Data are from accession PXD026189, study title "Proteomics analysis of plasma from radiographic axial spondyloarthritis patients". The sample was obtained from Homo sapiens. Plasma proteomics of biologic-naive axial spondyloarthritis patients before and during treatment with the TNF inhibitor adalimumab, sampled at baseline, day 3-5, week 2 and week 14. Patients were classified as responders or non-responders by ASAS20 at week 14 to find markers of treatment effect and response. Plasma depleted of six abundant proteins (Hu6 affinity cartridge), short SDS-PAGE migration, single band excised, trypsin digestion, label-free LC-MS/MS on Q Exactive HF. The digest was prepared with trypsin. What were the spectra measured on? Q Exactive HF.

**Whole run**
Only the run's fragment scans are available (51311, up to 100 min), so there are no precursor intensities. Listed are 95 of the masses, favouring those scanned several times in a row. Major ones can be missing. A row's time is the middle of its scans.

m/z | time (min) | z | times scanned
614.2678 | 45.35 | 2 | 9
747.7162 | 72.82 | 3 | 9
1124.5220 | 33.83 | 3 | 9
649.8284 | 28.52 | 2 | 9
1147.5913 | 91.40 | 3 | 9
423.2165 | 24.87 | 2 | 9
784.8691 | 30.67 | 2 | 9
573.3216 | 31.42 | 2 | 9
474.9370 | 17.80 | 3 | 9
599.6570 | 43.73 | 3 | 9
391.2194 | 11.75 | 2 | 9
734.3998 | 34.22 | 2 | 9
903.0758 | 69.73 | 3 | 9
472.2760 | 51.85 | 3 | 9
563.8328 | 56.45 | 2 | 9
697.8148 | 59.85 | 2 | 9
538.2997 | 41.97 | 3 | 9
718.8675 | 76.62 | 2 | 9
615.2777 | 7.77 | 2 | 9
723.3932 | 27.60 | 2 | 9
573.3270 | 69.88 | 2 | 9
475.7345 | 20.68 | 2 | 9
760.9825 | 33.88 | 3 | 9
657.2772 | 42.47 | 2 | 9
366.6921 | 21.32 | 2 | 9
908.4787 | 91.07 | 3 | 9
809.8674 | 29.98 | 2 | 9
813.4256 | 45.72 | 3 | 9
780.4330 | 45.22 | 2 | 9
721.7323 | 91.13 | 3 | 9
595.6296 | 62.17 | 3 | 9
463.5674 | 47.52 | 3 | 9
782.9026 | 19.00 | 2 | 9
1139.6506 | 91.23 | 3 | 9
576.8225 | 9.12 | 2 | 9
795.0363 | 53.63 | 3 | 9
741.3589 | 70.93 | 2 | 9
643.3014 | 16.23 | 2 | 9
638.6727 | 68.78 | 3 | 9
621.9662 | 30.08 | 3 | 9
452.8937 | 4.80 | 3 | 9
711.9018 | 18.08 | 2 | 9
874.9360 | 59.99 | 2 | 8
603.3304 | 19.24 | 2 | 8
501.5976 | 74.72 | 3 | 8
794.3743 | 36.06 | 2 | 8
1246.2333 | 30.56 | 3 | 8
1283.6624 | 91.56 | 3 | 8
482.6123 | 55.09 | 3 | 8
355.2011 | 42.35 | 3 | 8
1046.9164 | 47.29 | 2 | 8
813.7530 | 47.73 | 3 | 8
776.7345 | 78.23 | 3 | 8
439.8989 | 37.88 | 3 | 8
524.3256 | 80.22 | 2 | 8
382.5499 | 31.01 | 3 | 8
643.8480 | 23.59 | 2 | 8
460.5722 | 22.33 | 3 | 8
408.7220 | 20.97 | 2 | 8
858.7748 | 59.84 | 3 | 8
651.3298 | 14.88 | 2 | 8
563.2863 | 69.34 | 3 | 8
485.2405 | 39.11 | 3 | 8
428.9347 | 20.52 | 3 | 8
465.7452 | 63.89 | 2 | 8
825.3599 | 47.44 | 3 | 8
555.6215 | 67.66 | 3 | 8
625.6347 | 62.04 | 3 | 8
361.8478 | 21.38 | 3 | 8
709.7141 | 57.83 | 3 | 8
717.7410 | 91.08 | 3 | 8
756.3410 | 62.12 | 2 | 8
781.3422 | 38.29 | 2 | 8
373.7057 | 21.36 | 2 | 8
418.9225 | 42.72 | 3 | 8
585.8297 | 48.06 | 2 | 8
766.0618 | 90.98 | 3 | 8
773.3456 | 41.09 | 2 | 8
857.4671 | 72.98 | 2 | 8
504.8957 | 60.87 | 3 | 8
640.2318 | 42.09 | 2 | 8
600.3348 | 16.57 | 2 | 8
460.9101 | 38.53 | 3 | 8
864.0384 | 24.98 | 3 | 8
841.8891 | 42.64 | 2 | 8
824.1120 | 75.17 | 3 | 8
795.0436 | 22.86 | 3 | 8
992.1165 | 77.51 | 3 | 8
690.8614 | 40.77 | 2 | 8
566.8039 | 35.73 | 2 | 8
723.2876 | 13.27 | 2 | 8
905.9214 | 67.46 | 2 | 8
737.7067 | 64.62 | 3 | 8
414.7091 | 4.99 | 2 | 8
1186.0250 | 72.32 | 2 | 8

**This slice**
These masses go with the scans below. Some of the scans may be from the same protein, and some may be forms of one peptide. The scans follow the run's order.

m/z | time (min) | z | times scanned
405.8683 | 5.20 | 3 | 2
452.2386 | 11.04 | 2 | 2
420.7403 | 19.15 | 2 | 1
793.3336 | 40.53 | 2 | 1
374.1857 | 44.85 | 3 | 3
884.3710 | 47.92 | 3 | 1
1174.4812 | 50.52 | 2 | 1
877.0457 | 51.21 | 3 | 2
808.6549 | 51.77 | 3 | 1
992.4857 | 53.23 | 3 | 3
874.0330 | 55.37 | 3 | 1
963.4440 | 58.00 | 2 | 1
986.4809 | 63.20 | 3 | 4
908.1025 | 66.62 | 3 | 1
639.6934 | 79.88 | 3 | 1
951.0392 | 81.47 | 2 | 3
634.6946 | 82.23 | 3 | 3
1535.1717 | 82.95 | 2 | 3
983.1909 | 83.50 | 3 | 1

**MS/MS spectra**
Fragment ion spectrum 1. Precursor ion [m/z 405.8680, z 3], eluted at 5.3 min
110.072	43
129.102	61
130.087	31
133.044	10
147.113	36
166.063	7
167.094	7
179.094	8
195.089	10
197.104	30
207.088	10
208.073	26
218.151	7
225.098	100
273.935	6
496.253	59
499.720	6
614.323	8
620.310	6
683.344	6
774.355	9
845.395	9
Possible peptides:
1) SHTNRLEC[Carbamidomethyl]AK 90%
Peak identities: 110.07 imm(H), 129.10 y1-H2O, 130.09 y1-NH3, 133.04 imm(C(cam)), 147.11 y1, 197.10 a2, 207.09 b2-H2O, 218.15 y2, 225.10 b2, 496.25 y8^2+, 499.72 b8^2+, 620.31 y5

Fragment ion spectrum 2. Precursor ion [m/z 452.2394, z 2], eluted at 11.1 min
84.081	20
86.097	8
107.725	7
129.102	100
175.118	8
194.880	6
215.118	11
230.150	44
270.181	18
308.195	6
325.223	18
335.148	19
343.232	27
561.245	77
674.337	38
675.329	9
Possible peptides:
1) TKLPEC[Carbamidomethyl]R 95%
Peak identities: 84.08 imm(K-NH3), 86.10 imm(L/I), 175.12 y1, 230.15 b2, 325.22 b3-H2O, 335.15 y2, 343.23 b3, 561.25 y4, 674.34 y5

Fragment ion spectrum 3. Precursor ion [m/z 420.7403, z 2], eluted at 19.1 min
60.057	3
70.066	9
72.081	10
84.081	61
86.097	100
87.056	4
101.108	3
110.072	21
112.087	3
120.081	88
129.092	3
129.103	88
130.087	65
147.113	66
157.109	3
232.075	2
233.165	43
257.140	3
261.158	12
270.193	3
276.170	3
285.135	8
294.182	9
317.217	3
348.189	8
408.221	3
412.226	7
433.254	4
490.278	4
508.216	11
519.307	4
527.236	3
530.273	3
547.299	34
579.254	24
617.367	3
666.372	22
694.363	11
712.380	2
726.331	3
Possible peptides:
1) RIYGGFK 99%
Peak identities: 84.08 imm(K-NH3), 86.10 imm(L/I), 101.11 imm(K), 112.09 imm(R-NH3), 120.08 imm(F), 129.10 y1-H2O, 130.09 y1-NH3, 147.11 y1, 270.19 b2, 276.17 y2-H2O, 294.18 y2, 408.22 y4, 412.23 parent-NH3^2+, 433.25 b3, 490.28 b4, 519.31 a5, 530.27 b5-NH3, 547.30 b5, 666.37 a6, 694.36 b6

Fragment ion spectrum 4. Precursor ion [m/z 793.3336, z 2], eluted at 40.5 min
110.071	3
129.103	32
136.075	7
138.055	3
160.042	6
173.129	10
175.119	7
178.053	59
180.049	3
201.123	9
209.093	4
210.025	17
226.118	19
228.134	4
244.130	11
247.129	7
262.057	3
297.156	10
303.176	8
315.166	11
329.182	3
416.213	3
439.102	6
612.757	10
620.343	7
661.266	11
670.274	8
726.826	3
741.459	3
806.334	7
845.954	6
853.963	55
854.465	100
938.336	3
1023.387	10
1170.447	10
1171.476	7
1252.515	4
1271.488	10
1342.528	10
Possible peptides:
1) DKATFGC[Carbamidomethyl]HDGYSLD 99%
Peak identities: 110.07 imm(H), 136.08 imm(Y), 226.12 b2-H2O, 244.13 b2, 247.13 y2, 297.16 b3-H2O, 315.17 b3, 416.21 b4, 661.27 b12-H2O^2+, 670.27 b12^2+, 726.83 b13^2+, 806.33 y7, 1023.39 y9, 1170.45 y10, 1252.52 b11, 1271.49 y11, 1342.53 y12

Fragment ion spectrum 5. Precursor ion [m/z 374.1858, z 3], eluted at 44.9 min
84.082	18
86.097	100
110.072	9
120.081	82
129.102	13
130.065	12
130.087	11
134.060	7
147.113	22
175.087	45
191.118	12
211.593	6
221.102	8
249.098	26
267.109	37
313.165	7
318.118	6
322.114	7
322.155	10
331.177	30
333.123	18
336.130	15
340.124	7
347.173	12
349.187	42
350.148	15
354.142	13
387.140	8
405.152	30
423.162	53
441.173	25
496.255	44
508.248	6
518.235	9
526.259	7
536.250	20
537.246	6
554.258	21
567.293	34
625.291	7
Possible peptides:
1) EHSSLAFW[Oxidation]K 90%
Peak identities: 84.08 imm(K-NH3), 86.10 imm(L/I), 110.07 imm(H), 120.08 imm(F), 129.10 y1-H2O, 130.09 y1-NH3, 134.06 b2^2+, 147.11 y1, 249.10 b2-H2O, 267.11 b2, 322.16 int. FW[Oxidation]-CO, 331.18 y2-H2O, 336.13 b3-H2O, 349.19 y2, 350.15 int. FW[Oxidation], 354.14 b3, 423.16 b4-H2O, 441.17 b4, 496.26 y3, 526.26 a5, 536.25 b5-H2O, 554.26 b5, 567.29 y4, 625.29 b6

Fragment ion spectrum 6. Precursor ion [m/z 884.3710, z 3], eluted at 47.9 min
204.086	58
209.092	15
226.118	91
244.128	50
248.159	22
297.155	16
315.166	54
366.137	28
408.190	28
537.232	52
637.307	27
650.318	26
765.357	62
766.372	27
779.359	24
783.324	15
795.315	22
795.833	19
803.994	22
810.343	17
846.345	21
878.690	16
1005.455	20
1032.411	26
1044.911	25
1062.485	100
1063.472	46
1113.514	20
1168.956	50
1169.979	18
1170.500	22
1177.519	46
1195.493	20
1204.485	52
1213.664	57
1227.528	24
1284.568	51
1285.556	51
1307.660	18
Possible peptides:
1) DKATFGC[Carbamidomethyl]HDGYSLDGPEEIEC[Carbamidomethyl]TK, carrying a sodium ion in place of a proton (+21.982 Da) at an undetermined site 90%
Peak identities: 226.12 b2-H2O, 244.13 b2, 248.16 y2, 297.16 b3-H2O, 315.17 b3, 408.19 y3, 537.23 y4, 650.32 y5, 779.36 y6, 795.32 b14^2+, 810.34 y14^2+, 878.69 parent-NH3^3+, 1005.46 y8, 1032.41 b9, 1044.91 y18^2+, 1062.49 y9, 1168.96 y20^2+, 1195.49 y21-H2O^2+, 1204.49 y21^2+

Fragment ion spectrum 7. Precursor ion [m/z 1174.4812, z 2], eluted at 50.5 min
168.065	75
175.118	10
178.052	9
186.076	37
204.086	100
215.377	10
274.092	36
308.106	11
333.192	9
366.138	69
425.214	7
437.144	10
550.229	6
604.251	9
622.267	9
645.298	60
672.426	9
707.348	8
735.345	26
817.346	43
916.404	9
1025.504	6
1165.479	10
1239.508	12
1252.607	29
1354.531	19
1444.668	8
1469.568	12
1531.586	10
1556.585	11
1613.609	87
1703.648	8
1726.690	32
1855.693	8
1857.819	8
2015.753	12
Possible peptides:
1) GKFC[Carbamidomethyl]EIGSDDC[Carbamidomethyl]YVGDGYSYR 99%
Peak identities: 175.12 y1, 308.11 int. FC[Carbamidomethyl], 333.19 b3, 425.21 y3, 437.14 int. FC[Carbamidomethyl]E, 550.23 int. FC[Carbamidomethyl]EI, 604.25 b5-H2O, 622.27 b5, 645.30 y5, 707.35 a6, 735.35 b6, 817.35 y7, 916.40 y8, 1165.48 parent-H2O^2+, 1239.51 y10, 1354.53 y11, 1469.57 y12, 1556.59 y13, 1613.61 y14, 1703.65 b15, 1726.69 y15, 2015.75 y17

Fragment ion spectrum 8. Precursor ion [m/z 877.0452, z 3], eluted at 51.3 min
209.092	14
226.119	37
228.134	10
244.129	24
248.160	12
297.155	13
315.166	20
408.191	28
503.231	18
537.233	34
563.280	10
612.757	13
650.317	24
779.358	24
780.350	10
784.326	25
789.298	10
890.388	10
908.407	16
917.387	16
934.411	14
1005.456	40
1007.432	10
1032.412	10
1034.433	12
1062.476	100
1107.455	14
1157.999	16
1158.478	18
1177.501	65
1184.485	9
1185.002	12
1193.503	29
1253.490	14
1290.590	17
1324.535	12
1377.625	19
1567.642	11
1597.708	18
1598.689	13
Relative to scan 6, this peptide measures about 21.98 Da lighter. Recurring here: scan 6's b9, y2, y3, y4, y5, y6, y8 and y9. Shifted by that mass, divided by the ion's charge: that scan's b14^2+ to 784.33, y21^2+ to 1193.50.
Possible peptides:
1) DKATFGC[Carbamidomethyl]HDGYSLDGPEEIEC[Carbamidomethyl]TK 99%
Peak identities: 226.12 b2-H2O, 244.13 b2, 248.16 y2, 297.16 b3-H2O, 315.17 b3, 408.19 y3, 503.23 y8^2+, 537.23 y4, 563.28 b5, 650.32 y5, 779.36 y6, 784.33 b14^2+, 890.39 y7-H2O, 908.41 y7, 917.39 b8, 1005.46 y8, 1032.41 b9, 1062.48 y9, 1107.46 y19^2+, 1177.50 y10, 1184.49 y21-H2O^2+, 1185.00 y21-NH3^2+, 1193.50 y21^2+, 1290.59 y11, 1377.63 y12, 1567.64 b14, 1597.71 y14

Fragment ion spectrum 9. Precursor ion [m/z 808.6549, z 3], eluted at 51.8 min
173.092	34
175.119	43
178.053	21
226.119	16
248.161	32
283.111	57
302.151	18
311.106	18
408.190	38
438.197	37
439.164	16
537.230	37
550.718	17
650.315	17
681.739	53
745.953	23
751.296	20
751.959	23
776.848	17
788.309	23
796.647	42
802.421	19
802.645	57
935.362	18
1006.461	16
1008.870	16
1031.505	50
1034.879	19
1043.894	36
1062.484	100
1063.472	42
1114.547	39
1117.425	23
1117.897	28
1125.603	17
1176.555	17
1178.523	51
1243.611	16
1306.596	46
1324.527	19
Possible peptides:
1) ATFGC[Carbamidomethyl]HDGYSLDGPEEIEC[Carbamidomethyl]TK + a potassium ion in place of a proton (+37.956 Da) (site open) 40%
Peak identities: 173.09 b2, 248.16 y2, 302.15 b3-H2O, 408.19 y3, 537.23 y4, 550.72 y9^2+, 650.32 y5, 751.30 y19^3+, 802.65 parent-H2O^3+, 935.36 b17-H2O^2+, 1008.87 b18^2+, 1043.89 y18-H2O^2+, 1117.43 y19-H2O^2+, 1324.53 b12

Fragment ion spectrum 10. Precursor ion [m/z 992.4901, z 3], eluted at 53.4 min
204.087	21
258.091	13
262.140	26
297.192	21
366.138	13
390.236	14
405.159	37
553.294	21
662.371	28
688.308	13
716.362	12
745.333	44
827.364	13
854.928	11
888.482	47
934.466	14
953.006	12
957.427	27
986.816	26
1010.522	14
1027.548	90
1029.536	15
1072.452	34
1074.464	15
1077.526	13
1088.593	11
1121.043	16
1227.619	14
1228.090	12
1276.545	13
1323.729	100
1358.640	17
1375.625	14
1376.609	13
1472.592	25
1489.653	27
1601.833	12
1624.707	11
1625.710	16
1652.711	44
Possible peptides:
1) C[Carbamidomethyl]PFPSRPDN[Deamidated]GFVNYPAKPTLYYKDK 98%
Peak identities: 258.09 b2, 262.14 y2, 297.19 int. PAK, 390.24 y3, 405.16 b3, 553.29 y4, 662.37 y11^2+, 688.31 b12^2+, 716.36 y5, 957.43 b8, 986.82 parent-NH3^3+, 1010.52 y8-NH3, 1027.55 y8, 1072.45 b9, 1276.55 b11, 1323.73 y11, 1375.63 b12, 1489.65 b13, 1652.71 b14

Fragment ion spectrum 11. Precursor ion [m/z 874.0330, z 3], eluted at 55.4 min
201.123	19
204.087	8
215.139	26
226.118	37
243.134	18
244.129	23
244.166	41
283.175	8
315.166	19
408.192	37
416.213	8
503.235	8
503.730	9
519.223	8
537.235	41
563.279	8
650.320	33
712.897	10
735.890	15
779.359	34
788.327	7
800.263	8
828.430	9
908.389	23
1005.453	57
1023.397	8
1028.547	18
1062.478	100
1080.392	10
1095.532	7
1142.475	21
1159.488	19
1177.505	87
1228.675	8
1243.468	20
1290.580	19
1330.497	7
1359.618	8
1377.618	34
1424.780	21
Against scan 8, the neutral mass is about 9.04 Da lighter. Shared peaks include scan 8's y6, y7, y8, y8^2+, y9, y10, y11 and y12. Shifted by that mass: scan 8's b9 to 1023.40.
Possible peptides:
1) DKATFGC[Trioxidation]HDGYSLDGPEEIEC[Carbamidomethyl]TK 85%
Peak identities: 201.12 int. SL, 215.14 int. EI-CO, 226.12 b2-H2O, 243.13 int. EI, 244.13 b2, 315.17 b3, 408.19 y3, 416.21 b4, 503.24 y8^2+, 519.22 y4-H2O, 537.24 y4, 563.28 b5, 650.32 y5, 779.36 y6, 908.39 y7, 1005.45 y8, 1023.40 b9, 1062.48 y9, 1080.39 b10, 1159.49 y10-H2O, 1177.51 y10, 1243.47 b11, 1290.58 y11, 1330.50 b12, 1359.62 y12-H2O, 1377.62 y12

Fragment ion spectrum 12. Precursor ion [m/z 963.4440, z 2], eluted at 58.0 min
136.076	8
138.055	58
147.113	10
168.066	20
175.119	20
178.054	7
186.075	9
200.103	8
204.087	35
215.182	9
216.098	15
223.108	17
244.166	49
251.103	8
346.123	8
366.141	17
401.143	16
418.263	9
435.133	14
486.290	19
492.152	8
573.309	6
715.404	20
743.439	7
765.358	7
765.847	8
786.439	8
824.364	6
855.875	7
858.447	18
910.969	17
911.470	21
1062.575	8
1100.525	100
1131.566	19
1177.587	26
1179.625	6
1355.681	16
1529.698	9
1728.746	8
Possible peptides:
1) SYTEDAQC[Carbamidomethyl]IDGTIEVPK 90%
Peak identities: 136.08 imm(Y), 147.11 y1, 223.11 a2, 244.17 y2, 251.10 b2, 743.44 y7, 858.45 y8, 1131.57 y10

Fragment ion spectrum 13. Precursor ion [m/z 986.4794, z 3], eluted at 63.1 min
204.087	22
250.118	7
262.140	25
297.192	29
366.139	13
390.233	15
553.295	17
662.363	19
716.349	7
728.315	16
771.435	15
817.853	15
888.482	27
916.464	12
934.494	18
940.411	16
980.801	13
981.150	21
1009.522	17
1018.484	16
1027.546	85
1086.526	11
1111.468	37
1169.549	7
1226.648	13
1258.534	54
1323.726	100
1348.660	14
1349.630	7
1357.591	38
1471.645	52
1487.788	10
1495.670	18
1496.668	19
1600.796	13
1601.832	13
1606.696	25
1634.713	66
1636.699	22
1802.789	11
Relative to scan 10, this peptide measures about 18.03 Da lighter. Recurring here: that scan's y2, y3, y4, y5, y8, y11 and y11^2+. Moved by the same mass: scan 10's b11 to 1258.53, b12 to 1357.59, b13 to 1471.65, b14 to 1634.71.
Possible peptides:
1) C[Pyro-carbamidomethyl]PFPSRPDNGFVNYPAKPTLYYKDK 65%
Peak identities: 262.14 y2, 297.19 int. PAK, 390.23 y3, 553.30 y4, 662.36 y11^2+, 716.35 y5, 728.32 b6, 817.85 b14^2+, 940.41 b8, 980.80 parent-NH3^3+, 1009.52 y17^2+, 1027.55 y8, 1111.47 b10, 1258.53 b11, 1323.73 y11, 1348.66 b23^2+, 1357.59 b12, 1471.65 b13, 1634.71 b14, 1802.79 b16

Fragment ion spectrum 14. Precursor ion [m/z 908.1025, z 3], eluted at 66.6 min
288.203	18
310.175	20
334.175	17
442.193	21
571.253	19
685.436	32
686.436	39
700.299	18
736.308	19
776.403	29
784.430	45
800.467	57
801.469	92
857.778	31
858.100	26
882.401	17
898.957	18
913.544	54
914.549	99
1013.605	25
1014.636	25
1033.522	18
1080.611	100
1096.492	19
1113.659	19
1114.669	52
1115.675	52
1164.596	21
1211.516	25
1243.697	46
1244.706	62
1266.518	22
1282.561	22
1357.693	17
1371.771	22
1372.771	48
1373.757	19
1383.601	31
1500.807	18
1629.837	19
Possible peptides:
1) C[Trioxidation]PFPSRPDNGFVNYPAKPTLYYK 35%
Peak identities: 310.18 y2, 736.31 b6, 776.40 y20^3+, 784.43 y6, 1080.61 y9, 1266.52 b11, 1357.69 y11

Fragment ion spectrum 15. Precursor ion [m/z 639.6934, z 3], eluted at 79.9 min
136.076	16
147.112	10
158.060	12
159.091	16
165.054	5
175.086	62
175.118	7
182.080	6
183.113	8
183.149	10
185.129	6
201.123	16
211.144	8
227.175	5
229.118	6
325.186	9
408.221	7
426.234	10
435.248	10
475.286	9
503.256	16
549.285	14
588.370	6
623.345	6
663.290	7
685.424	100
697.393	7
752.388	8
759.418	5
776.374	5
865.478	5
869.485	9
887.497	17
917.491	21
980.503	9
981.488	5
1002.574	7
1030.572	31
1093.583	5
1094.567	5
Possible peptides:
1) KFIC[Carbamidomethyl]PLTGLW[Oxidation]PINTLK 90%
Peak identities: 147.11 y1, 159.09 imm(W), 183.15 int. PL-CO, 211.14 int. PL, 325.19 int. PIN, 426.23 int. PINT, 435.25 y7-H2O^2+, 475.29 y4, 549.29 b4, 588.37 y5, 685.42 y6, 759.42 b6, 869.49 y7-H2O, 887.50 y7, 917.49 b8, 1002.57 a9, 1030.57 b9

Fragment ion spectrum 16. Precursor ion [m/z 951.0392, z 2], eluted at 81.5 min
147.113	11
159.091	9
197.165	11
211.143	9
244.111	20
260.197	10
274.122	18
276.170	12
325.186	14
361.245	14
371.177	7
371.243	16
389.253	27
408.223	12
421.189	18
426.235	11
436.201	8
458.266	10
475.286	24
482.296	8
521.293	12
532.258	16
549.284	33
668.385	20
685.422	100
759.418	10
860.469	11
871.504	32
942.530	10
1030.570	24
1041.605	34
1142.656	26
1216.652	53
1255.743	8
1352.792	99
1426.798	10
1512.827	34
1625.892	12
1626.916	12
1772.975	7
Compared with scan 15, this peptide measures about 15.99 Da lighter. Recurring here: scan 15's b4, b6, b9, y1, y4 and y6. Moved by the same mass: scan 15's y7 to 871.50.
Possible peptides:
1) KFIC[Carbamidomethyl]PLTGLWPINTLK 99%
Peak identities: 147.11 y1, 159.09 imm(W), 211.14 int. PL, 260.20 y2, 274.12 int. IC[Carbamidomethyl], 276.17 b2, 325.19 int. PIN, 361.25 y3, 371.18 int. IC[Carbamidomethyl]P, 371.24 b3-H2O, 389.25 b3, 421.19 int. FIC[Carbamidomethyl], 426.24 int. PINT, 458.27 y4-NH3, 475.29 y4, 482.30 int. PLTGL, 521.29 a4, 532.26 b4-NH3, 549.28 b4, 685.42 y6, 759.42 b6, 860.47 b7, 871.50 y7, 942.53 parent-NH3^2+, 1030.57 b9, 1041.61 y9, 1142.66 y10, 1216.65 b10, 1255.74 y11, 1352.79 y12, 1426.80 b12, 1512.83 y13, 1625.89 y14, 1772.98 y15

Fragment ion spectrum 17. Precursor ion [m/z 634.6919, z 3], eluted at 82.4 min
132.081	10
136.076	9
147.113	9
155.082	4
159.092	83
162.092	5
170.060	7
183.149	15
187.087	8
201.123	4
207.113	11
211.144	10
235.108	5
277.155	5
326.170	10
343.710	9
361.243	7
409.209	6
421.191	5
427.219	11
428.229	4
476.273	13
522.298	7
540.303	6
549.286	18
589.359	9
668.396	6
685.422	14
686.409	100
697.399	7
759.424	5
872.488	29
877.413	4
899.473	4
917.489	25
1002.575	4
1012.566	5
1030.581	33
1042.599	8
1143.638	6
Compared with scan 16, this peptide measures about 0.99 Da heavier. Shared peaks include that scan's b4, b6, b9, y1 and y3. Shifted by that mass: that scan's y4 to 476.27, y6 to 686.41, y7 to 872.49, y9 to 1042.60, y10 to 1143.64.
Possible peptides:
1) KFIC[Carbamidomethyl]PLTGLWPIN[Deamidated]TLK 98%
Peak identities: 147.11 y1, 159.09 imm(W), 183.15 int. PL-CO, 211.14 int. PL, 326.17 int. PIN[Deamidated], 343.71 y6^2+, 361.24 y3, 421.19 int. FIC[Carbamidomethyl], 427.22 int. PIN[Deamidated]T, 428.23 y7-NH3^2+, 476.27 y4, 540.30 int. PIN[Deamidated]TL, 549.29 b4, 589.36 y5, 668.40 y6-H2O, 686.41 y6, 759.42 b6, 872.49 y7, 899.47 b8-H2O, 917.49 b8, 1012.57 b9-H2O, 1030.58 b9, 1042.60 y9, 1143.64 y10

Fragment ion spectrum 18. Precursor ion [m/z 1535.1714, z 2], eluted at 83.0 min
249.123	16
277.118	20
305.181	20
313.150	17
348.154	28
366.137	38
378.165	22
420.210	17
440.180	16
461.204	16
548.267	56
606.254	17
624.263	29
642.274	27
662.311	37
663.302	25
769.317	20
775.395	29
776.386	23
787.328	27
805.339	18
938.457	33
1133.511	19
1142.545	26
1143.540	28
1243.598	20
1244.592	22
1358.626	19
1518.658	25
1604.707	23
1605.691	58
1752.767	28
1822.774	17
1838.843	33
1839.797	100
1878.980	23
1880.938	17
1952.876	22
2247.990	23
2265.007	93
Possible peptides:
1) YTTFEYPNTISFSC[Carbamidomethyl]N[Deamidated]TGFYLNGADSAK 95%
Peak identities: 249.12 int. TF, 277.12 int. FE, 305.18 y3, 313.15 int. PNT, 348.15 b3-H2O, 378.17 int. TFE, 420.21 y4, 440.18 int. FEY, 548.27 y6, 624.26 b5-H2O, 642.27 b5, 662.31 y7, 775.40 y8, 787.33 b6-H2O, 805.34 b6, 938.46 y9, 1142.55 y11, 1143.54 y11 iso1, 1243.60 y12, 1244.59 y12 iso1, 1358.63 y13, 1518.66 y14, 1605.69 y15, 1752.77 y16, 1822.77 y17-NH3, 1839.80 y17, 1952.88 y18, 2247.99 y21-NH3, 2265.01 y21

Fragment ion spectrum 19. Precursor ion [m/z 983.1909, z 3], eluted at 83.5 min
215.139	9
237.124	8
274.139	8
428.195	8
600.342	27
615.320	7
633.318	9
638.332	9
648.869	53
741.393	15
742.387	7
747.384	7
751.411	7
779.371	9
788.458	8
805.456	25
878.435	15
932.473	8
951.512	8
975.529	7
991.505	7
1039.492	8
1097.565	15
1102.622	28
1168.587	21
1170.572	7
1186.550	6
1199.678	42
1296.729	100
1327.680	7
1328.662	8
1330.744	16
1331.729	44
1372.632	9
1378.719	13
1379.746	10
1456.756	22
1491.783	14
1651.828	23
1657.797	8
Possible peptides:
1) KWSPELPVC[Carbamidomethyl]APIIC[Carbamidomethyl]PPPSIPTFATLR 90%
Peak identities: 215.14 int. TL, 428.20 int. PVC[Carbamidomethyl]A, 600.34 y11^2+, 633.32 b11^2+, 638.33 int. PVC[Carbamidomethyl]API, 648.87 y12^2+, 741.39 b6, 805.46 y7, 1102.62 y10, 1168.59 b10, 1199.68 y11, 1296.73 y12, 1378.72 b12, 1456.76 y13, 1651.83 b14

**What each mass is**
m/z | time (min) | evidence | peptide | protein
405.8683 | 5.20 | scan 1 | SHTNRLEC[Carbamidomethyl]AK | ECM1
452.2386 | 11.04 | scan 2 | TKLPEC[Carbamidomethyl]R | APOH
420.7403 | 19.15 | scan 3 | RIYGGFK | HABP2
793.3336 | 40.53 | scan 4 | DKATFGC[Carbamidomethyl]HDGYSLD | APOH
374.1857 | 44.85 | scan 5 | EHSSLAFW[Oxidation]K | APOH
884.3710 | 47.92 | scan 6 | DKATFGC[Carbamidomethyl]HDGYSLDGPEEIEC[Carbamidomethyl]TK and a sodium ion in place of a proton (+21.982 Da), position not fixed by the fragments | APOH
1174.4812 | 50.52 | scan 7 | GKFC[Carbamidomethyl]EIGSDDC[Carbamidomethyl]YVGDGYSYR | HABP2
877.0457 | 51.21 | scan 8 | DKATFGC[Carbamidomethyl]HDGYSLDGPEEIEC[Carbamidomethyl]TK | APOH
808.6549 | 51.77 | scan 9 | ATFGC[Carbamidomethyl]HDGYSLDGPEEIEC[Carbamidomethyl]TK, carrying a potassium ion in place of a proton (+37.956 Da) at an undetermined site (only a guess) | APOH, if the peptide is right
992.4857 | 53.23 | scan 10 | C[Carbamidomethyl]PFPSRPDN[Deamidated]GFVNYPAKPTLYYKDK | APOH
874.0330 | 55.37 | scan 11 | DKATFGC[Trioxidation]HDGYSLDGPEEIEC[Carbamidomethyl]TK | APOH
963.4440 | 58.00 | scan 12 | SYTEDAQC[Carbamidomethyl]IDGTIEVPK | APOH
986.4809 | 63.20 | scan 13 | C[Pyro-carbamidomethyl]PFPSRPDNGFVNYPAKPTLYYKDK (uncertain) | APOH, if the peptide is right
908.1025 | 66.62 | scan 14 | C[Trioxidation]PFPSRPDNGFVNYPAKPTLYYK (only a guess) | APOH, if the peptide is right
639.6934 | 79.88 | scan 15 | KFIC[Carbamidomethyl]PLTGLW[Oxidation]PINTLK | APOH
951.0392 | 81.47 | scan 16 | KFIC[Carbamidomethyl]PLTGLWPINTLK | APOH
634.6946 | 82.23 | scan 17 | KFIC[Carbamidomethyl]PLTGLWPIN[Deamidated]TLK | APOH
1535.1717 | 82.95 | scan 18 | YTTFEYPNTISFSC[Carbamidomethyl]N[Deamidated]TGFYLNGADSAK | APOH
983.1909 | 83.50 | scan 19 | KWSPELPVC[Carbamidomethyl]APIIC[Carbamidomethyl]PPPSIPTFATLR | APOH

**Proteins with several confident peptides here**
- Scans 2, 4, 5, 6, 8, 10, 11, 12, 15, 16, 17, 18 and 19: 9 peptides of Beta-2-glycoprotein 1 (APOH, P02749). These scans cover residues 63-78, 97-123, 129-154, 195-201, 205-250, 308-324 and 328-336 of its 345 residues. Scans 9, 13 and 14 may belong here too.
- Scans 3 and 7: 2 peptides of Factor VII-activating protease (HABP2, Q14520). These scans cover residues 184-203 and 313-319 of its 560 residues.